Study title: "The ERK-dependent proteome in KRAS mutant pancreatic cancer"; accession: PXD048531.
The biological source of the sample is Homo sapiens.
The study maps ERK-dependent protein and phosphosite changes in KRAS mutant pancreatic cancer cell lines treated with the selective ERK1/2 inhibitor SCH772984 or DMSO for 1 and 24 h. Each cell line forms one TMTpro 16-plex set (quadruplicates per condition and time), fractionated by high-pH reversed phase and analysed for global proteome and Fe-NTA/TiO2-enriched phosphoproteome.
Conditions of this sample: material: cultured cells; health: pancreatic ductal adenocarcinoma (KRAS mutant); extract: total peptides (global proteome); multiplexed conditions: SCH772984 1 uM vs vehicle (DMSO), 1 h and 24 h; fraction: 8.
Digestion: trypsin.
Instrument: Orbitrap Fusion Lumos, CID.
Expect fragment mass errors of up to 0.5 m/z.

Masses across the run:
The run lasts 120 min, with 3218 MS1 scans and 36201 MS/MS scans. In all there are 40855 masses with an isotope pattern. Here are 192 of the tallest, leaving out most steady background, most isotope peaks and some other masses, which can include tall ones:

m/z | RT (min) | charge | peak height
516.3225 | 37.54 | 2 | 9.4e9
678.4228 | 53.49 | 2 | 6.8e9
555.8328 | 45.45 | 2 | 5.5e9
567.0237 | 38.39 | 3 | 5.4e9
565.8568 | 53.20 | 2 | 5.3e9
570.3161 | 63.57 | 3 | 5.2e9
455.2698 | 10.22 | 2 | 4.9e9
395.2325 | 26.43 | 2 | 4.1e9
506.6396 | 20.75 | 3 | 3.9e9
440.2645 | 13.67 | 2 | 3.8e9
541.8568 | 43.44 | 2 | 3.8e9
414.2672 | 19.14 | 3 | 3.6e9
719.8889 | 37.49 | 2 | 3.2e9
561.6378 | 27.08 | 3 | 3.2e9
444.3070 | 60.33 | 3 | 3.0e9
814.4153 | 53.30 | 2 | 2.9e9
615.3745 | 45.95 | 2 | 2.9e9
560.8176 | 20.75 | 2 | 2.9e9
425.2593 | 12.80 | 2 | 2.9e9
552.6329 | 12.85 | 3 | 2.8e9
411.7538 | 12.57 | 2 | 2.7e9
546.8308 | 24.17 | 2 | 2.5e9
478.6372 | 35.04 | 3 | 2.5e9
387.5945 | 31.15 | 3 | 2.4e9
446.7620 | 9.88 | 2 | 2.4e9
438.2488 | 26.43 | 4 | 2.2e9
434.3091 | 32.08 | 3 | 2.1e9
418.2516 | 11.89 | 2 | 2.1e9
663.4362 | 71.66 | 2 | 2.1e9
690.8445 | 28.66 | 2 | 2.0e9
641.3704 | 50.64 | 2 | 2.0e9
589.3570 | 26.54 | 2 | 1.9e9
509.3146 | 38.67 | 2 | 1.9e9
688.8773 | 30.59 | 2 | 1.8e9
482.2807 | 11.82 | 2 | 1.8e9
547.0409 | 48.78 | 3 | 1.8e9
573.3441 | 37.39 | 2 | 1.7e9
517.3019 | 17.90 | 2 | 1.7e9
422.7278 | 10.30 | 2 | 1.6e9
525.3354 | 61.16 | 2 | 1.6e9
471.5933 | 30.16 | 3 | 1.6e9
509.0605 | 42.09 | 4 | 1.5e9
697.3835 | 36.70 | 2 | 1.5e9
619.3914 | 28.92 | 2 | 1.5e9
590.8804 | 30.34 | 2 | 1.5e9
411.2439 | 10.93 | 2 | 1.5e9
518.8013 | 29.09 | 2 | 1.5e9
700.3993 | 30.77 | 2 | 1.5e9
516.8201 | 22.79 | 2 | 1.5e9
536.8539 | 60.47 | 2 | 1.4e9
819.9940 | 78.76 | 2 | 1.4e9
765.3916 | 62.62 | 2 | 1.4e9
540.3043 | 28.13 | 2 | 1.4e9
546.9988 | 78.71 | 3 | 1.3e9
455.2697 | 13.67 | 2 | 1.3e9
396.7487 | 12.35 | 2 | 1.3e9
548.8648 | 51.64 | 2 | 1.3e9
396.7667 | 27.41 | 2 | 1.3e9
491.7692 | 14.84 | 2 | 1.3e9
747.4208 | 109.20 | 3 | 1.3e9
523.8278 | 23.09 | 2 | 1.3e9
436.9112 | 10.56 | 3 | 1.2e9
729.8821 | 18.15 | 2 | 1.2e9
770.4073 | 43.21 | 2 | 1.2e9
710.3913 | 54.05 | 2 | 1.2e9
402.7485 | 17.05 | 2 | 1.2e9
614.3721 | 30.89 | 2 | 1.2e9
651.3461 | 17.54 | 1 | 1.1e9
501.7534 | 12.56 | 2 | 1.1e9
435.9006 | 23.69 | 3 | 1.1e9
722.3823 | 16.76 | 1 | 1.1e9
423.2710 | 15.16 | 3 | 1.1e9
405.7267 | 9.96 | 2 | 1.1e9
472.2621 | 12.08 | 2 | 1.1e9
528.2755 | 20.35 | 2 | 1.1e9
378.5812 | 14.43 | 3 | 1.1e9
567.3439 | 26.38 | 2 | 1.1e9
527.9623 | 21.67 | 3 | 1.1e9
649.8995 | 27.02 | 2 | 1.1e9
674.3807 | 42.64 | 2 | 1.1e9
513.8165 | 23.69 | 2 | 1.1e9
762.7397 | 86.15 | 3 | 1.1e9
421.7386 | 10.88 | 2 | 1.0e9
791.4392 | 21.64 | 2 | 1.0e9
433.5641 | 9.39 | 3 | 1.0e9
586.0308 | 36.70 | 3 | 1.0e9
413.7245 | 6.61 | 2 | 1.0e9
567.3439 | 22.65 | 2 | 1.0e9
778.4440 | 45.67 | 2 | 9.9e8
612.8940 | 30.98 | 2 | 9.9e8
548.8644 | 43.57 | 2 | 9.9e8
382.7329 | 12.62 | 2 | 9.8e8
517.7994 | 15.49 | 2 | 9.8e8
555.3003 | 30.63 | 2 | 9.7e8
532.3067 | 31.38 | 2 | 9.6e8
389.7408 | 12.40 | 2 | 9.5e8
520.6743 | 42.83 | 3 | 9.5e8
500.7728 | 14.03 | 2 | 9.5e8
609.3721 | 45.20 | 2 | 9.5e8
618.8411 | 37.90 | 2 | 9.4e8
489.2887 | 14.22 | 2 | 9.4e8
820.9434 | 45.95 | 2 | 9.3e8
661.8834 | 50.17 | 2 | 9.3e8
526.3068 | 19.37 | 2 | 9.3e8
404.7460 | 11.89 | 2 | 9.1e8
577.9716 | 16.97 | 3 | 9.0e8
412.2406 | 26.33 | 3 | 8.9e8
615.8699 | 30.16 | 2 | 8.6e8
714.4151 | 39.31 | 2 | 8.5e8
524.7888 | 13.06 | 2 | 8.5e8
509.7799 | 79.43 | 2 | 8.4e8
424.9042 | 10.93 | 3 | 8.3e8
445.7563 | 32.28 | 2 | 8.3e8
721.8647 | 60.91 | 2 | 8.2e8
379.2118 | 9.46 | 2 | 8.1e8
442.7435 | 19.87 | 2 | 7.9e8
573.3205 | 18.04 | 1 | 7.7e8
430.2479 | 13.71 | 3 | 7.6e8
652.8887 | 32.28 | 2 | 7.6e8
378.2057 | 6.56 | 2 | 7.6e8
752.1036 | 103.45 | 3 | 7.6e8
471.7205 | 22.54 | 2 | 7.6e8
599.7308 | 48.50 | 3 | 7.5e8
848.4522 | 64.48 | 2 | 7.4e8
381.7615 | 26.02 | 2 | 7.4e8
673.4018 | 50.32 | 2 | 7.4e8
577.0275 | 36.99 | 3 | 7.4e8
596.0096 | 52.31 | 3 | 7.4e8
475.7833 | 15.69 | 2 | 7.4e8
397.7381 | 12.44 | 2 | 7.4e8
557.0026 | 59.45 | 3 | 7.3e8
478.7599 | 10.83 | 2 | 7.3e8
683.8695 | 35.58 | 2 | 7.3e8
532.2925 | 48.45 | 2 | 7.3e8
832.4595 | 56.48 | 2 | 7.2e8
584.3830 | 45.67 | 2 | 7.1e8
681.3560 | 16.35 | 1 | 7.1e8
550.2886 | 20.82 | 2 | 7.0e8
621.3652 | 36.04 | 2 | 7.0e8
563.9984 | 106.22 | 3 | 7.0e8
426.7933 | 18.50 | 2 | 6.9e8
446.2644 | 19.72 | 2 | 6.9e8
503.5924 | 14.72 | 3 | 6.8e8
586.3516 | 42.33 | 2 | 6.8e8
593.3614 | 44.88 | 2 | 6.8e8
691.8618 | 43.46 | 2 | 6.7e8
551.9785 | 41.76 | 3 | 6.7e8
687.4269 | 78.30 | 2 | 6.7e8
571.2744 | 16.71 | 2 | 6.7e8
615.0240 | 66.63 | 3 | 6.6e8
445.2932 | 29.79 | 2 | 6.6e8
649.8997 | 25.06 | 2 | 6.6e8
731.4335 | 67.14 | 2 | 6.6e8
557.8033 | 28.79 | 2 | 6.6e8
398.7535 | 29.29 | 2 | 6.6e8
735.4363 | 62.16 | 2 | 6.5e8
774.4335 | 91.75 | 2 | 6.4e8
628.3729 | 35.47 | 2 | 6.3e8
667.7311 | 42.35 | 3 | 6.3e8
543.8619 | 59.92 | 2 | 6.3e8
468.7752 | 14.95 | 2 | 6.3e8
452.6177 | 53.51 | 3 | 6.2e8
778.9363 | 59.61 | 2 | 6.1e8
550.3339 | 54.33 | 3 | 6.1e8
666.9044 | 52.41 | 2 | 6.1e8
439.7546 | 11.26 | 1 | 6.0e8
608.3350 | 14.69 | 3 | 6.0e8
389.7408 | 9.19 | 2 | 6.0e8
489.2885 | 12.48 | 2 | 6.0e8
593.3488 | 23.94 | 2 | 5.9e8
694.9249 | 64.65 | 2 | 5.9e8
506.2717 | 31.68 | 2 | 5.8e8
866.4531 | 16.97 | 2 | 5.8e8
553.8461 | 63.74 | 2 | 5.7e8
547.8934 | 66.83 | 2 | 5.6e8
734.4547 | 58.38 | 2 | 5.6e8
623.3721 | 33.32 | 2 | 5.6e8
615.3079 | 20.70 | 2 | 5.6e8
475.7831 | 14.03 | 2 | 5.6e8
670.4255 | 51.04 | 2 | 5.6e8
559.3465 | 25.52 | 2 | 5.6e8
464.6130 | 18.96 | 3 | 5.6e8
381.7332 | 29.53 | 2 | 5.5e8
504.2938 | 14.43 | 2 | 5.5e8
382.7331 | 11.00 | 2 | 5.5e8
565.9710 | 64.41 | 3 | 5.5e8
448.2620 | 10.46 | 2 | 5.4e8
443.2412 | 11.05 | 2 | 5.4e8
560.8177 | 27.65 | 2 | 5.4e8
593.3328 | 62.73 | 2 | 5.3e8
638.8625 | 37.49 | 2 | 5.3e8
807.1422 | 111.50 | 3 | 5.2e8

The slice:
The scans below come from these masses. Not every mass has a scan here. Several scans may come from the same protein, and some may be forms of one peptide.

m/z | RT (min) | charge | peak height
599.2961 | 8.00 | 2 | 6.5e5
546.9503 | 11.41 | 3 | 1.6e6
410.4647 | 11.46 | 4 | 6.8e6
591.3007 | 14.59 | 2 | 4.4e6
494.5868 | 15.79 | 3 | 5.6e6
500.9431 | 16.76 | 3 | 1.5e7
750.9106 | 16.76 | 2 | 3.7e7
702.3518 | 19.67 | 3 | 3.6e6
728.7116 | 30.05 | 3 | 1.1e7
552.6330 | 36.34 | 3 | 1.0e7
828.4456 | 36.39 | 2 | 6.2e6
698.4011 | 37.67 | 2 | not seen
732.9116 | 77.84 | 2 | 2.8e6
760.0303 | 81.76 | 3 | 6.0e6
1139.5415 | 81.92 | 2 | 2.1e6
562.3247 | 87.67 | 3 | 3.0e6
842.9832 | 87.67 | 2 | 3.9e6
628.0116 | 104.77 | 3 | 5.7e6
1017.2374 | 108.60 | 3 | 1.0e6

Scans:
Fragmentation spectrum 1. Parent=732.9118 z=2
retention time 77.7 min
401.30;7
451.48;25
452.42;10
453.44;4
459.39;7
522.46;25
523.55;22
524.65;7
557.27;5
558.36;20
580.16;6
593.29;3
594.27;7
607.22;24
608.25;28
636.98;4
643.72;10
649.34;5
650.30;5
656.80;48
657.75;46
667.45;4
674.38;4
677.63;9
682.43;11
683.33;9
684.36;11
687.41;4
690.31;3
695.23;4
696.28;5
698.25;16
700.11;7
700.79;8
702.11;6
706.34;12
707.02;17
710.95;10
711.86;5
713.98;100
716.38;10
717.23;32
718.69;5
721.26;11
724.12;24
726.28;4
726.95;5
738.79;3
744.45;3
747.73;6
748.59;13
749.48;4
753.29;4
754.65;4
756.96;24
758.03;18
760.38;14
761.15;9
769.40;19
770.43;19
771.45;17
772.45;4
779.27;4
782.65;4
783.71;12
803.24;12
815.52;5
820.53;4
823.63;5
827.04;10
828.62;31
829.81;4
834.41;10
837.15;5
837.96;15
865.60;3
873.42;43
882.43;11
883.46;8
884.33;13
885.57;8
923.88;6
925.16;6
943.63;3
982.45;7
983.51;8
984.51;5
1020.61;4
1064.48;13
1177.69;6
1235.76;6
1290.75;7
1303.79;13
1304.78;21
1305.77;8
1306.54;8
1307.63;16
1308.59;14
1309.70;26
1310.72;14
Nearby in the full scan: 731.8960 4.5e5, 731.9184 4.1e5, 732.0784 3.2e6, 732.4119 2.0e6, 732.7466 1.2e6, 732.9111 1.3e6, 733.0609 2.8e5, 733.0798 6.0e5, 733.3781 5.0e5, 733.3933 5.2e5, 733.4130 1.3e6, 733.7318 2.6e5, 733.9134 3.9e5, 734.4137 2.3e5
Leading candidate: [TMTpro]-GC[Carbamidomethyl]QALTELLR
Confidence: 90%
Other candidates: none found
Fragment assignments:
401.30 y3
522.46 b2
721.26 b4
724.12 parent-H2O^2
744.45 y6
815.52 y7
834.41 b5
943.63 y8
1064.48 b7
1177.69 b8
1290.75 b9

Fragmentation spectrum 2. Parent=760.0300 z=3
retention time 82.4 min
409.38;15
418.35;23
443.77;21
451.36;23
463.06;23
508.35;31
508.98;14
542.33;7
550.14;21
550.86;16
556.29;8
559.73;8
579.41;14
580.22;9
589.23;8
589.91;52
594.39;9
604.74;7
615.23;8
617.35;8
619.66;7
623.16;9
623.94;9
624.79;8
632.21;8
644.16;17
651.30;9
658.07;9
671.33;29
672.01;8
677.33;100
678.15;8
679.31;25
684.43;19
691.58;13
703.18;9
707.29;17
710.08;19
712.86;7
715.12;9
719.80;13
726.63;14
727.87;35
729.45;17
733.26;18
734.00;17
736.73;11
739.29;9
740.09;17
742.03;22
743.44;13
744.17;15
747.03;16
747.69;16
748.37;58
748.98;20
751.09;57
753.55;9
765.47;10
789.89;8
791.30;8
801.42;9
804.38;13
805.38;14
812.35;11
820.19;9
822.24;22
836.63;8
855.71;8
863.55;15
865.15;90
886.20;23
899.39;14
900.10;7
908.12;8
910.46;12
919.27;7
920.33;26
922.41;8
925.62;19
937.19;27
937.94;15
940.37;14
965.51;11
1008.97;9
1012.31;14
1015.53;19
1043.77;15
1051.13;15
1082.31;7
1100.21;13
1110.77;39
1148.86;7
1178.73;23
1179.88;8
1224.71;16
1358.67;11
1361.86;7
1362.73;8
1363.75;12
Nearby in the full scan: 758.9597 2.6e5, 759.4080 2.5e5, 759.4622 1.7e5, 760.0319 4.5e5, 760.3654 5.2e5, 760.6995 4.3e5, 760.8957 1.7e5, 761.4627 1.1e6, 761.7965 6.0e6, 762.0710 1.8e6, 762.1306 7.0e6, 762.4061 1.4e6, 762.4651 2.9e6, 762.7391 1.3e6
Leading candidate: [TMTpro]-LPEIEEYYDGNTSSNSR
Confidence: 99%
Other candidates: none found
Fragment assignments:
463.06 y4
508.35 b6^2
550.14 y5
550.86 y10^2
589.91 b7^2
632.21 y11^2
644.16 b3
651.30 y6
671.33 b8^2
748.37 b10-H2O^2
822.24 y8
855.71 b12-H2O^2
865.15 b12^2
919.27 y9-H2O
937.19 y9
1008.97 b15^2
1015.53 b6
1082.31 y10-H2O
1100.21 y10

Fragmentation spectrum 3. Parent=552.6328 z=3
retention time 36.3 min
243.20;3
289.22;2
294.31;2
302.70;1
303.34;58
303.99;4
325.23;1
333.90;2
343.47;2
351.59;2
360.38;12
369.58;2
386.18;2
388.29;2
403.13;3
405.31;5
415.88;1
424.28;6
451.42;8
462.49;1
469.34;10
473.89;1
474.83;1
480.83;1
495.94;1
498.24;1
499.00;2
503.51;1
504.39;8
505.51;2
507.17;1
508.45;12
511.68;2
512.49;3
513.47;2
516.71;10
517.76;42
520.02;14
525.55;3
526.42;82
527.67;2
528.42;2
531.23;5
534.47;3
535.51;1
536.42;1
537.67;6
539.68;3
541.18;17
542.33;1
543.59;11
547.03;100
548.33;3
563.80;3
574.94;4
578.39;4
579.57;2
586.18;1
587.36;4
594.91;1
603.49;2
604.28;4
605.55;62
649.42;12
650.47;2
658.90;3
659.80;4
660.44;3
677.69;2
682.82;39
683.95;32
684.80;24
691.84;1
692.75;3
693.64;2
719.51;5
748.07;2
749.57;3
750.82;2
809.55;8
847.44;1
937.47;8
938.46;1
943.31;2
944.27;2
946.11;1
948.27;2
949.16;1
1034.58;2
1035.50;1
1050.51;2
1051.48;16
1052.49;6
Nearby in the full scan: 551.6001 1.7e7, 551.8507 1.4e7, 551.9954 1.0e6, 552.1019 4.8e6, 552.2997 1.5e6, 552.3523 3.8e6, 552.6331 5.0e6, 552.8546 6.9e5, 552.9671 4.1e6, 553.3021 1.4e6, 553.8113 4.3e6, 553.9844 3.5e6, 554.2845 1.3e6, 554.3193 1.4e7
Leading candidate: [TMTpro]-C[Carbamidomethyl]IAC[Carbamidomethyl]QNPGK[TMTpro]
Confidence: 99%
Other candidates: none found
Fragment assignments:
303.34 y3^2
360.38 y4^2
405.31 b4^2
424.28 y5^2
451.42 y1
469.34 b5^2
504.39 y6^2
508.45 y2
526.42 b6^2
547.03 parent-H2O^3
574.94 b7^2
578.39 b2
579.57 b2 iso1
605.55 y3
649.42 b3
650.47 b3 iso1
719.51 y4
809.55 b4
937.47 b5
938.46 b5 iso1
1034.58 b6-NH3
1035.50 b6-NH3 iso1
1051.48 b6
1052.49 b6 iso1

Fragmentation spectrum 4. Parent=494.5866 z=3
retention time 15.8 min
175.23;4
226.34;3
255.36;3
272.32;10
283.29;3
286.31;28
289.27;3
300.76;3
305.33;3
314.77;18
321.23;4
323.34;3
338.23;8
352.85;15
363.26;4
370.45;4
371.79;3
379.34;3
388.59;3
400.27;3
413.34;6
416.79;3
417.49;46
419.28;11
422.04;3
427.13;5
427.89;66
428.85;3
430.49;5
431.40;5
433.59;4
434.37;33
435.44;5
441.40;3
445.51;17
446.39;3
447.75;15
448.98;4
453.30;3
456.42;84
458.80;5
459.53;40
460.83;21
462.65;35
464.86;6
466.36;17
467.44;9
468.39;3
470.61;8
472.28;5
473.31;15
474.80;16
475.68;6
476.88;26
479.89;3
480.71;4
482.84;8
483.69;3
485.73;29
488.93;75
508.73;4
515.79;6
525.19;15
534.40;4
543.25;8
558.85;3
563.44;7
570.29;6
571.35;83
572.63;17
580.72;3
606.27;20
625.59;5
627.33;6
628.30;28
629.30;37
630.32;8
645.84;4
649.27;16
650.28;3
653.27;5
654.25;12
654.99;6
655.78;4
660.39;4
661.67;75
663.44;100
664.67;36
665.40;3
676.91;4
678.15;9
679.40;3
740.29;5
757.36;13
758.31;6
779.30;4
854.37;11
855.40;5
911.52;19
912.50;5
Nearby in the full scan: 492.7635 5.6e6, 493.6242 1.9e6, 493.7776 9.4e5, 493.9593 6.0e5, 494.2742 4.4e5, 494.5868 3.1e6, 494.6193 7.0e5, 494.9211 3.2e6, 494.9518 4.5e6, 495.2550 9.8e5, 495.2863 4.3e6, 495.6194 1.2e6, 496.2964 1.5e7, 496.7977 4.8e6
Leading candidate: [TMTpro]-EHGPQYQYR
Confidence: 99%
Other candidates: none found
Fragment assignments:
175.23 y1
286.31 b2^2
314.77 b3^2
338.23 y2
427.89 y6^2
434.37 b1
435.44 b1 iso1
456.42 y7^2
466.36 y3
488.93 parent-H2O^3
525.19 y8^2
543.25 a2
571.35 b2
628.30 b3
629.30 y4
630.32 y4 iso1
654.25 b8^2
757.36 y5
758.31 y5 iso1
854.37 y6
855.40 y6 iso1
911.52 y7
912.50 y7 iso1

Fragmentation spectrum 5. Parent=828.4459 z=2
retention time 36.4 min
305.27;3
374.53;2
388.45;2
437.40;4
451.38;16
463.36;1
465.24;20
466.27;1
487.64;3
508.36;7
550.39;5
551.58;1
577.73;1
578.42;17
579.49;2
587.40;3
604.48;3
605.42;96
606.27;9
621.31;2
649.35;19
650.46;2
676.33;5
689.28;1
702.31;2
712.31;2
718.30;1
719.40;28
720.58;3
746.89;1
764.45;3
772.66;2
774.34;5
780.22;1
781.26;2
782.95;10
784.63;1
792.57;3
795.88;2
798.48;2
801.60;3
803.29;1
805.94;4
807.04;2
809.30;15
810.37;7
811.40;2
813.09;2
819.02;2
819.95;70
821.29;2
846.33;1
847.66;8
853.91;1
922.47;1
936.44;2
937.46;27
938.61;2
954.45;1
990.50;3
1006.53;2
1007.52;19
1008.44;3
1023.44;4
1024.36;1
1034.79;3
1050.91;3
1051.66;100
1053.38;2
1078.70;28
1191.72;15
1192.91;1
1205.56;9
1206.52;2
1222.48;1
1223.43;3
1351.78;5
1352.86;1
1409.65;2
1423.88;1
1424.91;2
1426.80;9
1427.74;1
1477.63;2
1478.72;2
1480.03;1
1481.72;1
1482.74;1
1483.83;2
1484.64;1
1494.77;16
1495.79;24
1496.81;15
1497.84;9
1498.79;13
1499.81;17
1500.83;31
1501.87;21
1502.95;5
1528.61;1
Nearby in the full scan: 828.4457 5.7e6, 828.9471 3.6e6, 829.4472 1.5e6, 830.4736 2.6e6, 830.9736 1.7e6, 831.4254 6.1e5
Same neutral mass as scan 3, at another charge and at about the same time. Shared peaks include scan 3's b3, b4, b5, b6, y1, y2, y3 and y4.
Leading candidate: [TMTpro]-C[Carbamidomethyl]IAC[Carbamidomethyl]QNPGK[TMTpro]
Confidence: 99%
Other candidates: none found
Fragment assignments:
451.38 y1
465.24 b1
466.27 b1 iso1
508.36 y2
550.39 a2
578.42 b2
579.49 b2 iso1
587.40 y3-H2O
605.42 y3
606.27 y3 iso1
621.31 a3
649.35 b3
650.46 b3 iso1
719.40 y4
720.58 y4 iso1
809.30 b4
810.37 b4 iso1
847.66 y5
937.46 b5
938.61 b5 iso1
990.50 y6-NH3
1007.52 y6
1008.44 y6 iso1
1023.44 a6
1051.66 b6
1078.70 y7
1191.72 y8
1192.91 y8 iso1
1205.56 b8
1206.52 b8 iso1

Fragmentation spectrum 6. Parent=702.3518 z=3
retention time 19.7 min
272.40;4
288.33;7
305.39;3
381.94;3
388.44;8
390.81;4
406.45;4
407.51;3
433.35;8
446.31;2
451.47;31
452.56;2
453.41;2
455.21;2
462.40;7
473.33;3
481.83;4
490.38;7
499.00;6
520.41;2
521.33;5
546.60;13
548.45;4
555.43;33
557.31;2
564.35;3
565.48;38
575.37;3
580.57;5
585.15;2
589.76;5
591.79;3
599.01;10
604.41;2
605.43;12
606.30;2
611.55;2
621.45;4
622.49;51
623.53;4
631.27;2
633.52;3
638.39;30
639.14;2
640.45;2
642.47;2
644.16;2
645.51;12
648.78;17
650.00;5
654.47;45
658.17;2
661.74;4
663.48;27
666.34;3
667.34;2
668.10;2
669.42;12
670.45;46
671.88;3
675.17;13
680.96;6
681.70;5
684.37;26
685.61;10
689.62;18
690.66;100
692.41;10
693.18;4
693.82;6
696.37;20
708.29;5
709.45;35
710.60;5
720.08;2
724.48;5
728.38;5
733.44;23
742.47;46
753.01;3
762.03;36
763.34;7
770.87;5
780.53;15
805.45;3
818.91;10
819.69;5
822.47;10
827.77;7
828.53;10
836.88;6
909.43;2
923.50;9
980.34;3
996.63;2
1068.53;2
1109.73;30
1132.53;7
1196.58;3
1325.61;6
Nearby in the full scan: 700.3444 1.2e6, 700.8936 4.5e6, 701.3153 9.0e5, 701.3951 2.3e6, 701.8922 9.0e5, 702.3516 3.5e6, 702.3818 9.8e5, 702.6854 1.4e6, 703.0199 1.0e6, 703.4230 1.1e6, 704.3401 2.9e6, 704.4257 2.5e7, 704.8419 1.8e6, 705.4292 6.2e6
Leading candidate: [TMTpro]-QM[Oxidation]QNTGESEASGNK[TMTpro]
Confidence: 99%
Other candidates: none found
Fragment assignments:
433.35 b1
451.47 y1
452.56 y1 iso1
499.00 y7^2
546.60 b7-H2O^2
548.45 y2-NH3
555.43 b7^2
565.48 y2
599.01 b8^2
605.43 y3-NH3
606.30 y3-NH3 iso1
622.49 y3
623.53 y3 iso1
642.47 y10^2
654.47 b9-H2O^2
663.48 b9^2
692.41 y4-NH3
696.37 parent-H2O^3
709.45 y4
710.60 y4 iso1
733.44 b11-H2O^2
742.47 b11^2
762.03 b12-H2O^2
780.53 y5
805.45 b4-NH3
818.91 b13-H2O^2
822.47 b4
923.50 b5
996.63 y7
1109.73 b7
1196.58 b8
1325.61 b9

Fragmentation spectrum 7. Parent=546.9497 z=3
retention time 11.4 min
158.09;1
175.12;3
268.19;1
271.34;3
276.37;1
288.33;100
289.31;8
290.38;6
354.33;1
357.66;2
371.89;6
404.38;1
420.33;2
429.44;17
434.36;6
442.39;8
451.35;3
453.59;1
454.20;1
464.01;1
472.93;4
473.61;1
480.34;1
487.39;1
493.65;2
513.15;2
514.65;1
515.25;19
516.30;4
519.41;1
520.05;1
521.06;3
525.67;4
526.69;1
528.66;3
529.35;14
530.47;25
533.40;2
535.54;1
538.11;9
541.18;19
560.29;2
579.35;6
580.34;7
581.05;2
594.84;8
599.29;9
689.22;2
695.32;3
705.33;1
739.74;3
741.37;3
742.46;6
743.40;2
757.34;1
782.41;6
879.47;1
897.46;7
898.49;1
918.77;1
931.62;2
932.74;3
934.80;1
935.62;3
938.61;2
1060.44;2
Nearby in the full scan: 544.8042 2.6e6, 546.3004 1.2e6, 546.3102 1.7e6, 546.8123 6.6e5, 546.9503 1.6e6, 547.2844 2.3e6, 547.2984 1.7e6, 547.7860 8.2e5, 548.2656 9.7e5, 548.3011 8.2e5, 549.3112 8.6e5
Leading candidate: [TMTpro]-HHYDSDEK[TMTpro]
Confidence: 99%
Other candidates: none found
Fragment assignments:
371.89 b3^2
429.44 b4^2
434.36 y1-NH3
442.39 b1
451.35 y1
472.93 b5^2
530.47 b6^2
541.18 parent-H2O^3
579.35 b2
580.34 y2
594.84 b7^2
599.29 y7^2
695.32 y3
742.46 b3
743.40 b3 iso1
782.41 y4
897.46 y5
898.49 y5 iso1

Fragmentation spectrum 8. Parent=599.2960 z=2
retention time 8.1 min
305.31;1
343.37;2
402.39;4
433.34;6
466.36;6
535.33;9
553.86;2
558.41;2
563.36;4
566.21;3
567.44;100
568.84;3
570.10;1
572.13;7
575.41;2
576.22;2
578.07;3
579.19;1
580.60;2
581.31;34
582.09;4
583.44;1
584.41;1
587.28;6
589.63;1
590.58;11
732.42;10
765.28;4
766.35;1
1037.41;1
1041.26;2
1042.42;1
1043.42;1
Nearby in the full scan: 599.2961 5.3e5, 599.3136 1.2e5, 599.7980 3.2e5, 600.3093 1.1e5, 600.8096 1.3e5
Leading candidate: [TMTpro]-QPSDM[Oxidation]GSR
Confidence: 90%
Other candidates: none found
Fragment assignments:
433.34 b1
466.36 y4
563.36 y5-H2O
581.31 y5
590.58 parent-H2O^2
732.42 b4
765.28 y7
766.35 y7 iso1

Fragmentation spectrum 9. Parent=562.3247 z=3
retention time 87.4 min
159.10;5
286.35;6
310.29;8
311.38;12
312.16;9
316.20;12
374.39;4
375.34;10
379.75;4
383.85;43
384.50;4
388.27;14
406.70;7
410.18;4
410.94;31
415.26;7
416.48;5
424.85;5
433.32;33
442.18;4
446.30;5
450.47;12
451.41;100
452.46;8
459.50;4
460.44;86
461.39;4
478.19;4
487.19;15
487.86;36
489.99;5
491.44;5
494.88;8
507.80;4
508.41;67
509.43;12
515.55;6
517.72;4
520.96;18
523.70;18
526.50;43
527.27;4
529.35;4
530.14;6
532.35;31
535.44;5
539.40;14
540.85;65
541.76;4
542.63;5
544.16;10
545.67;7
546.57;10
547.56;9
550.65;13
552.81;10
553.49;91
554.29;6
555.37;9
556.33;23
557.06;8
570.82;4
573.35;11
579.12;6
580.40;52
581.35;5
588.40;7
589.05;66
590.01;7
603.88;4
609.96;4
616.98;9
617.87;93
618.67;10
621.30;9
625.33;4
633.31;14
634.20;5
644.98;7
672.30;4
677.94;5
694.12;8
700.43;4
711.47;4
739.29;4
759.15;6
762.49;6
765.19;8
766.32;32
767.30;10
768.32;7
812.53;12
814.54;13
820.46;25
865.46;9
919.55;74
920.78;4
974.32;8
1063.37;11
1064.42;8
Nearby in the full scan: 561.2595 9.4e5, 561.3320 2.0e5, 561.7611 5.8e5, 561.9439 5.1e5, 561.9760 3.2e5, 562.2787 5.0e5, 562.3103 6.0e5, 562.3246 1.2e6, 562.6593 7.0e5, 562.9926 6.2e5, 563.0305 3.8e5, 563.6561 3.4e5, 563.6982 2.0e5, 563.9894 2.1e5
Leading candidate: [TMTpro]-EC[Carbamidomethyl]IIVWEK[TMTpro]
Confidence: 98%
Other candidates: none found
Fragment assignments:
159.10 immonium W
383.85 y3^2
410.94 b4^2
433.32 y4^2 or y1-H2O
451.41 y1
452.46 y1 iso1
460.44 b5^2
489.99 y5^2
546.57 y6^2
553.49 b6^2
556.33 parent-H2O^3
580.40 y2
581.35 y2 iso1
617.87 b7^2
766.32 y3
767.30 y3 iso1
820.46 b4
865.46 y4
919.55 b5

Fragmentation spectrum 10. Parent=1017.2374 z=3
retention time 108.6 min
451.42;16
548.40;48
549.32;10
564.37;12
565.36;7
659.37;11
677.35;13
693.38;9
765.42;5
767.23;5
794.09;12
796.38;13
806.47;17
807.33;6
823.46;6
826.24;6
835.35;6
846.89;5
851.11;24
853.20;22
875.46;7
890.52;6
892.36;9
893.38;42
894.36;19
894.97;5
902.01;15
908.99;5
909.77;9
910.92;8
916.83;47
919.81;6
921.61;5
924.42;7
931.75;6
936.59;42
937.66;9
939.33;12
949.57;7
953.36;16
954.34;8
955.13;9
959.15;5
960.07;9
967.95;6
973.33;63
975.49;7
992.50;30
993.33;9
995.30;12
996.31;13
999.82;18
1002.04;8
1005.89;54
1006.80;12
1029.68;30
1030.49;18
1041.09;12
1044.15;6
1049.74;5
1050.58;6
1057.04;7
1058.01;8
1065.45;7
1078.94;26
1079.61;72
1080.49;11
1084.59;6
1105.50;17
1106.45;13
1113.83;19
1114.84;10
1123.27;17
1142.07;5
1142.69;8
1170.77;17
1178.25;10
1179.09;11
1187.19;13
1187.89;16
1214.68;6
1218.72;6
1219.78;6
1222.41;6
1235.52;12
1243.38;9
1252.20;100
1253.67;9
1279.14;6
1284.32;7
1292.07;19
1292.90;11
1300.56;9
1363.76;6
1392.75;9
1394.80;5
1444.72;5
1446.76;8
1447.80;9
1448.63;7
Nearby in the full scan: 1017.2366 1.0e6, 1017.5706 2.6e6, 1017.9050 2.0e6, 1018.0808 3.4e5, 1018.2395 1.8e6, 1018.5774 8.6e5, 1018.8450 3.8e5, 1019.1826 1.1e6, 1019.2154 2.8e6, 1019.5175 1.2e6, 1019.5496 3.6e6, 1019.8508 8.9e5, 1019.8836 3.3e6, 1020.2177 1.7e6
Leading candidate: [TMTpro]-YQNLLPLFVGHNMLLVSEEPK[TMTpro]
Confidence: 99%
Other candidates: none found
Fragment assignments:
451.42 y1
548.40 y2
549.32 y2 iso1
659.37 y3-H2O
677.35 y3
693.38 b3-NH3
794.09 b11^2
806.47 y4
807.33 y4 iso1
823.46 b4
851.11 b12^2
875.46 y5-H2O
893.38 y5
894.36 y5 iso1
916.83 b13^2
936.59 b5
937.66 b5 iso1
973.33 b14^2
975.49 y6-NH3
992.50 y6
993.33 y6 iso1
1029.68 b15^2
1058.01 y16^2
1079.61 b16^2
1105.50 y7
1106.45 y7 iso1
1170.77 y18^2
1178.25 b18-H2O^2
1187.19 b18^2
1218.72 y8
1292.07 y20^2
1300.56 b20^2
1392.75 b9

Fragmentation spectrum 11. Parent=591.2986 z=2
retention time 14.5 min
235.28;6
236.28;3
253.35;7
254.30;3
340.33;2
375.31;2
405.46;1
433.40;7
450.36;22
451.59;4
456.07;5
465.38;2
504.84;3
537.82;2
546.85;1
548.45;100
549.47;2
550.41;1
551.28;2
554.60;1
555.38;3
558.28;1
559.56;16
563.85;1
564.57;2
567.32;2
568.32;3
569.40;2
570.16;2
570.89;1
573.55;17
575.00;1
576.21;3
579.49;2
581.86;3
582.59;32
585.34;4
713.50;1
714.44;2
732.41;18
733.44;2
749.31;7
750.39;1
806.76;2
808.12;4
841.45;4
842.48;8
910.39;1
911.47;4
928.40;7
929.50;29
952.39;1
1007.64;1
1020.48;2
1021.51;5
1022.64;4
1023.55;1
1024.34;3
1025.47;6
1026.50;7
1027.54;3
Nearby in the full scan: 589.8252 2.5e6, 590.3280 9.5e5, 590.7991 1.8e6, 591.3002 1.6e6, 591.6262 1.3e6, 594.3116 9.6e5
Relative to scan 8, this peptide measures about 15.99 Da lighter. Shared peaks include scan 8's b1 and b4. Moved by the same mass: that scan's y4 to 450.36, y7 to 749.31.
Leading candidate: [TMTpro]-QPSDMGSR
Confidence: 75%
Other candidates: something else (confidence 25%)
Fragment assignments:
433.40 b1
450.36 y4
582.59 parent-H2O^2
714.44 b4-H2O
732.41 b4
733.44 b4 iso1
749.31 y7
750.39 y7 iso1

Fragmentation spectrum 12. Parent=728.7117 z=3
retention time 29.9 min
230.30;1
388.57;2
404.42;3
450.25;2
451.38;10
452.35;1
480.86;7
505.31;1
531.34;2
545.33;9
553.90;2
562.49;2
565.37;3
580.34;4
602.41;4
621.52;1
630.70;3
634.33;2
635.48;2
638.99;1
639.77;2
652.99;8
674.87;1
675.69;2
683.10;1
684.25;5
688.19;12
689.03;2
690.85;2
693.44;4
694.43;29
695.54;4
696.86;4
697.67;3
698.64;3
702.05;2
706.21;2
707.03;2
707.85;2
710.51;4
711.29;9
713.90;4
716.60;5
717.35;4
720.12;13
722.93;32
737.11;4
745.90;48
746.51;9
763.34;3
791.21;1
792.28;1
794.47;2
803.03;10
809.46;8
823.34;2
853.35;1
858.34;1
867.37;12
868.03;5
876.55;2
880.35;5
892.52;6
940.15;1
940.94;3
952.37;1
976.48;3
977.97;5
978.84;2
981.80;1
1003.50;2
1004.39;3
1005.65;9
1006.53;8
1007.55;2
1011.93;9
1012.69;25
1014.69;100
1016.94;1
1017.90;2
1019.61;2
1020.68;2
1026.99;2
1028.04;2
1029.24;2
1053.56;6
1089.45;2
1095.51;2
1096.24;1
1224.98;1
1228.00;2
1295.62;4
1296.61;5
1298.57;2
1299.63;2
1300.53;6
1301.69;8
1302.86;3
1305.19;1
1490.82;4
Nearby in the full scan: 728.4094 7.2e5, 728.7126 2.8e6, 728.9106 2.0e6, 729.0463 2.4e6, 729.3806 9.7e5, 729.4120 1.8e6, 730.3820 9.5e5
Leading candidate: [TMTpro]-C[Carbamidomethyl]RPLEENTADNEK[TMTpro]
Confidence: 99%
Other candidates: none found
Fragment assignments:
451.38 y1
452.35 y1 iso1
480.86 b5^2
545.33 b6^2
580.34 y2
602.41 b7^2
652.99 b8^2
688.19 b9^2
694.43 y3
695.54 y3 iso1
722.93 parent-H2O^3
745.90 b10^2
803.03 b11^2
809.46 y4
867.37 b12^2
880.35 y5
1490.82 b10

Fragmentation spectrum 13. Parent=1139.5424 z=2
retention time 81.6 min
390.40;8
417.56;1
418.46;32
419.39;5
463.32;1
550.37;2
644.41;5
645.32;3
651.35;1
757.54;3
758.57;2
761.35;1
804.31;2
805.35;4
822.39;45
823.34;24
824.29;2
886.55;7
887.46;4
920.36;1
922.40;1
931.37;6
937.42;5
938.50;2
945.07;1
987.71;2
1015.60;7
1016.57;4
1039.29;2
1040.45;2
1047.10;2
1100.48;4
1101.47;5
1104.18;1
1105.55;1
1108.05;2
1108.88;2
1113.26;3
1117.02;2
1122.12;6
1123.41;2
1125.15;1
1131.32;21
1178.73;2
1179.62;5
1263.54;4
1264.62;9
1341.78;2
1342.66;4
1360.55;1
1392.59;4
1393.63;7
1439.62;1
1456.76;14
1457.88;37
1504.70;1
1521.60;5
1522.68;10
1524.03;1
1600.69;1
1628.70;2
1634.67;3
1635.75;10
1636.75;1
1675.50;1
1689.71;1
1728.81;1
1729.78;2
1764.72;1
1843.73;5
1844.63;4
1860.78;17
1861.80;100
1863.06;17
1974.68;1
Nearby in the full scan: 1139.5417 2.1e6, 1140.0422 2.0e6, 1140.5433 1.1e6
The same neutral mass as scan 2, at another charge. Shared peaks include scan 2's b3, b6, y6, y8, y9 and y10.
Leading candidate: [TMTpro]-LPEIEEYYDGNTSSNSR
Confidence: 99%
Other candidates: none found
Fragment assignments:
390.40 a1
418.46 b1
419.39 b1 iso1
644.41 b3
651.35 y6
757.54 b4
805.35 y8-NH3
822.39 y8
823.34 y8 iso1
886.55 b5
887.46 b5 iso1
937.42 y9
938.50 y9 iso1
1015.60 b6
1016.57 b6 iso1
1100.48 y10
1131.32 parent-NH3^2
1178.73 b7
1263.54 y11
1392.59 y12
1456.76 b9
1521.60 y13
1634.67 y14
1728.81 b12
1843.73 y16-NH3
1844.63 y16-NH3 iso1
1860.78 y16

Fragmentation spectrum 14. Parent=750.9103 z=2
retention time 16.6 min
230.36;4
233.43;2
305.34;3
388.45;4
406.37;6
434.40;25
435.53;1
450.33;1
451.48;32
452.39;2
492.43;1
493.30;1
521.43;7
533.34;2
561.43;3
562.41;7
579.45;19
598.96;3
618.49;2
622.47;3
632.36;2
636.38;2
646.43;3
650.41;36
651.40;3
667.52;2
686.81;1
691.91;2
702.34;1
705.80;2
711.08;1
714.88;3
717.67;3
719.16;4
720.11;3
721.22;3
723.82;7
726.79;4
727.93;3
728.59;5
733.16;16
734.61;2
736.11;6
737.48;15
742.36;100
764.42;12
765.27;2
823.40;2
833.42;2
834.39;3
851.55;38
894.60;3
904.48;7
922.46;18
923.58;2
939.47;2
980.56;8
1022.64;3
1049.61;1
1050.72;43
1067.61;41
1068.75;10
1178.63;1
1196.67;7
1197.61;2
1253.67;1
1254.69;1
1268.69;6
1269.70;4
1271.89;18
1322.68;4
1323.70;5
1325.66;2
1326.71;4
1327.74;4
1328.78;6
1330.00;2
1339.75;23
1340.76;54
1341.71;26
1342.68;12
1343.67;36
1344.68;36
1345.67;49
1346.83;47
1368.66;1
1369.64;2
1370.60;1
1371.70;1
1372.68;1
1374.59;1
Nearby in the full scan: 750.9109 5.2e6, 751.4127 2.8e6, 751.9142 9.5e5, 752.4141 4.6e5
Leading candidate: [TMTpro]-ESENSAQK[TMTpro]
Confidence: 99%
Other candidates: none found
Fragment assignments:
406.37 a1
434.40 b1 or y1-NH3
451.48 y1
452.39 y1 iso1
521.43 b2
561.43 y2-H2O
562.41 y2-NH3
579.45 y2
622.47 a3
650.41 b3 or y3
737.48 y4
742.36 parent-H2O^2
764.42 b4
765.27 b4 iso1
833.42 b5-H2O
851.55 y5
894.60 a6
904.48 b6-H2O
922.46 b6
923.58 b6 iso1
980.56 y6
1022.64 a7
1067.61 y7
1068.75 y7 iso1

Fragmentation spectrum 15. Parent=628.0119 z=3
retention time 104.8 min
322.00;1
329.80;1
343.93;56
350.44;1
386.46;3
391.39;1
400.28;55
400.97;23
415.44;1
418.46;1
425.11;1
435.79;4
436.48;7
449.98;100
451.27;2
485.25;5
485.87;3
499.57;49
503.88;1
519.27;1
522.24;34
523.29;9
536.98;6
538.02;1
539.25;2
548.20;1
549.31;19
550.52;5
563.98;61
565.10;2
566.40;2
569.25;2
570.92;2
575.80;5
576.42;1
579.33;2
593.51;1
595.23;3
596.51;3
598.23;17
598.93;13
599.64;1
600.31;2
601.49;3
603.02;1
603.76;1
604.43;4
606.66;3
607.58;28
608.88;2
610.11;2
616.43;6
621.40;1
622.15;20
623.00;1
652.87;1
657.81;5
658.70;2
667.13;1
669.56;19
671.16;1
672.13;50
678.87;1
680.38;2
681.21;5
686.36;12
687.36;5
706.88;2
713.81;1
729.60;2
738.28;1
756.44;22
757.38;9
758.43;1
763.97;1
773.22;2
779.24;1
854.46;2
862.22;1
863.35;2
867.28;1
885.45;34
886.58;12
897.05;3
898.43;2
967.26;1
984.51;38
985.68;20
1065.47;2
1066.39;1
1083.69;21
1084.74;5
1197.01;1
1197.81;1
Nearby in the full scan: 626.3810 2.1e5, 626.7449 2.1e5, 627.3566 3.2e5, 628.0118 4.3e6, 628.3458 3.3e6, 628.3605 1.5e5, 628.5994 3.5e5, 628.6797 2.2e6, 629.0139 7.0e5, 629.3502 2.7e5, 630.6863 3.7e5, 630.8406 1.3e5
Leading candidate: [TMTpro]-LMHLVVESFPSYR
Confidence: 99%
Other candidates: none found
Fragment assignments:
343.93 b3^2
400.28 b4^2
449.98 b5^2
499.57 b6^2
522.24 y4
523.29 y4 iso1
549.31 b2
563.98 b7^2
598.93 y10^2
607.58 b8^2
622.15 parent-H2O^3
669.56 y5
672.13 b9-H2O^2
681.21 b9^2
686.36 b3
687.36 b3 iso1
729.60 b10^2
756.44 y6
757.38 y6 iso1
885.45 y7
886.58 y7 iso1
898.43 b5
984.51 y8
985.68 y8 iso1
1083.69 y9
1084.74 y9 iso1

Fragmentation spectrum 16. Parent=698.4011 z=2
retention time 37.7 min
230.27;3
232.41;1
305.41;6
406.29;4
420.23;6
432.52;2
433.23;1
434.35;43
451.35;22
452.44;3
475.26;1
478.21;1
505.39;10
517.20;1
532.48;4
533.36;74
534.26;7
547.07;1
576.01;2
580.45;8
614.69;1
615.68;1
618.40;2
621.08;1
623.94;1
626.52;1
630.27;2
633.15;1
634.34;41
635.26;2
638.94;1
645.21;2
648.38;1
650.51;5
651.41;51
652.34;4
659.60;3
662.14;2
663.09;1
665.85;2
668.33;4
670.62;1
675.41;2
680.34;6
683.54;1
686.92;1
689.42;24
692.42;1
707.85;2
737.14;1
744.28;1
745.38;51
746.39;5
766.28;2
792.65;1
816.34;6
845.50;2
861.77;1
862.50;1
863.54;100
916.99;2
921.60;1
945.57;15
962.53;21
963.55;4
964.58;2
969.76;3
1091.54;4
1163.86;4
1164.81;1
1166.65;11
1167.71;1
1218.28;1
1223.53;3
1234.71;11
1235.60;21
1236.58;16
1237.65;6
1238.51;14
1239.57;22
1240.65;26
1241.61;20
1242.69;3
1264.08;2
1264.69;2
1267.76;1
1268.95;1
Leading candidate: [TMTpro]-EVPDAEK[TMTpro]
Confidence: 98%
Other candidates: none found
Fragment assignments:
406.29 a1
434.35 b1
451.35 y1
452.44 y1 iso1
505.39 a2
533.36 b2
534.26 b2 iso1
580.45 y2
630.27 b3
634.34 y3-NH3
635.26 y3-NH3 iso1
651.41 y3
652.34 y3 iso1
689.42 parent-H2O^2
745.38 b4
746.39 b4 iso1
816.34 b5
863.54 y5
945.57 b6 or y6-NH3
962.53 y6
963.55 y6 iso1

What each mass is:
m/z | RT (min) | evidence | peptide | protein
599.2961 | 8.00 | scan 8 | [TMTpro]-QPSDM[Oxidation]GSR | SIPA1L3
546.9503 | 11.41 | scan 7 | [TMTpro]-HHYDSDEK[TMTpro] | DDX50
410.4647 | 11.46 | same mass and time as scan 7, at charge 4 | [TMTpro]-HHYDSDEK[TMTpro] | DDX50
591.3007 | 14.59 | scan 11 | [TMTpro]-QPSDMGSR (uncertain) | SIPA1L3, if the peptide is right
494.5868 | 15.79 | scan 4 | [TMTpro]-EHGPQYQYR | SIPA1L3
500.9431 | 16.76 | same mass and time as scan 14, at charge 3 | [TMTpro]-ESENSAQK[TMTpro] | QNG1
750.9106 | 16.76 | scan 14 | [TMTpro]-ESENSAQK[TMTpro] | QNG1
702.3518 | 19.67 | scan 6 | [TMTpro]-QM[Oxidation]QNTGESEASGNK[TMTpro] | IFIT3
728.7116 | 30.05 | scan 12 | [TMTpro]-C[Carbamidomethyl]RPLEENTADNEK[TMTpro] | RANBP2
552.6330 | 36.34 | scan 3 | [TMTpro]-C[Carbamidomethyl]IAC[Carbamidomethyl]QNPGK[TMTpro] | RANBP2
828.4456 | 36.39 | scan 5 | [TMTpro]-C[Carbamidomethyl]IAC[Carbamidomethyl]QNPGK[TMTpro] | RANBP2
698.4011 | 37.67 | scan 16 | [TMTpro]-EVPDAEK[TMTpro] | IFIT3
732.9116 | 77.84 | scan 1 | [TMTpro]-GC[Carbamidomethyl]QALTELLR | SIPA1L3
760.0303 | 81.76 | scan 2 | [TMTpro]-LPEIEEYYDGNTSSNSR | DDX50
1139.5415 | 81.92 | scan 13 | [TMTpro]-LPEIEEYYDGNTSSNSR | DDX50
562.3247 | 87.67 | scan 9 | [TMTpro]-EC[Carbamidomethyl]IIVWEK[TMTpro] | RANBP2
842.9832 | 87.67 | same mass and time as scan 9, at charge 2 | [TMTpro]-EC[Carbamidomethyl]IIVWEK[TMTpro] | RANBP2
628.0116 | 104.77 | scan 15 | [TMTpro]-LMHLVVESFPSYR | QNG1
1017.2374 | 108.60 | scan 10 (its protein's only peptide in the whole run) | [TMTpro]-YQNLLPLFVGHNMLLVSEEPK[TMTpro] | MRPL10 (rests on one peptide)

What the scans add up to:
- Scans 1, 4 and 8: 3 peptides of Signal-induced proliferation-associated 1-like protein 3 (SIPA1L3, O60292). These scans cover residues 234-243, 540-548 and 1401-1408 of its 1781 residues. Scan 11 may belong here too.
- Scans 2, 7 and 13: 2 peptides of ATP-dependent RNA helicase DDX50 (DDX50, Q9BQ39). These scans cover residues 37-44 and 661-677 of its 737 residues.
- Scans 3, 5, 9 and 12: 3 peptides of E3 SUMO-protein ligase RanBP2 (RANBP2, P49792). These scans cover residues 1626-1634 and 2696-2716 of its 3224 residues.
- Scans 6 and 16: 2 peptides of Interferon-induced protein with tetratricopeptide repeats 3 (IFIT3, O14879). These scans cover residues 291-304 and 351-357 of its 490 residues.
- Scans 14 and 15: 2 peptides of Queuosine 5'-phosphate N-glycosylase/hydrolase (QNG1, Q5T6V5). These scans cover residues 173-193 of its 341 residues.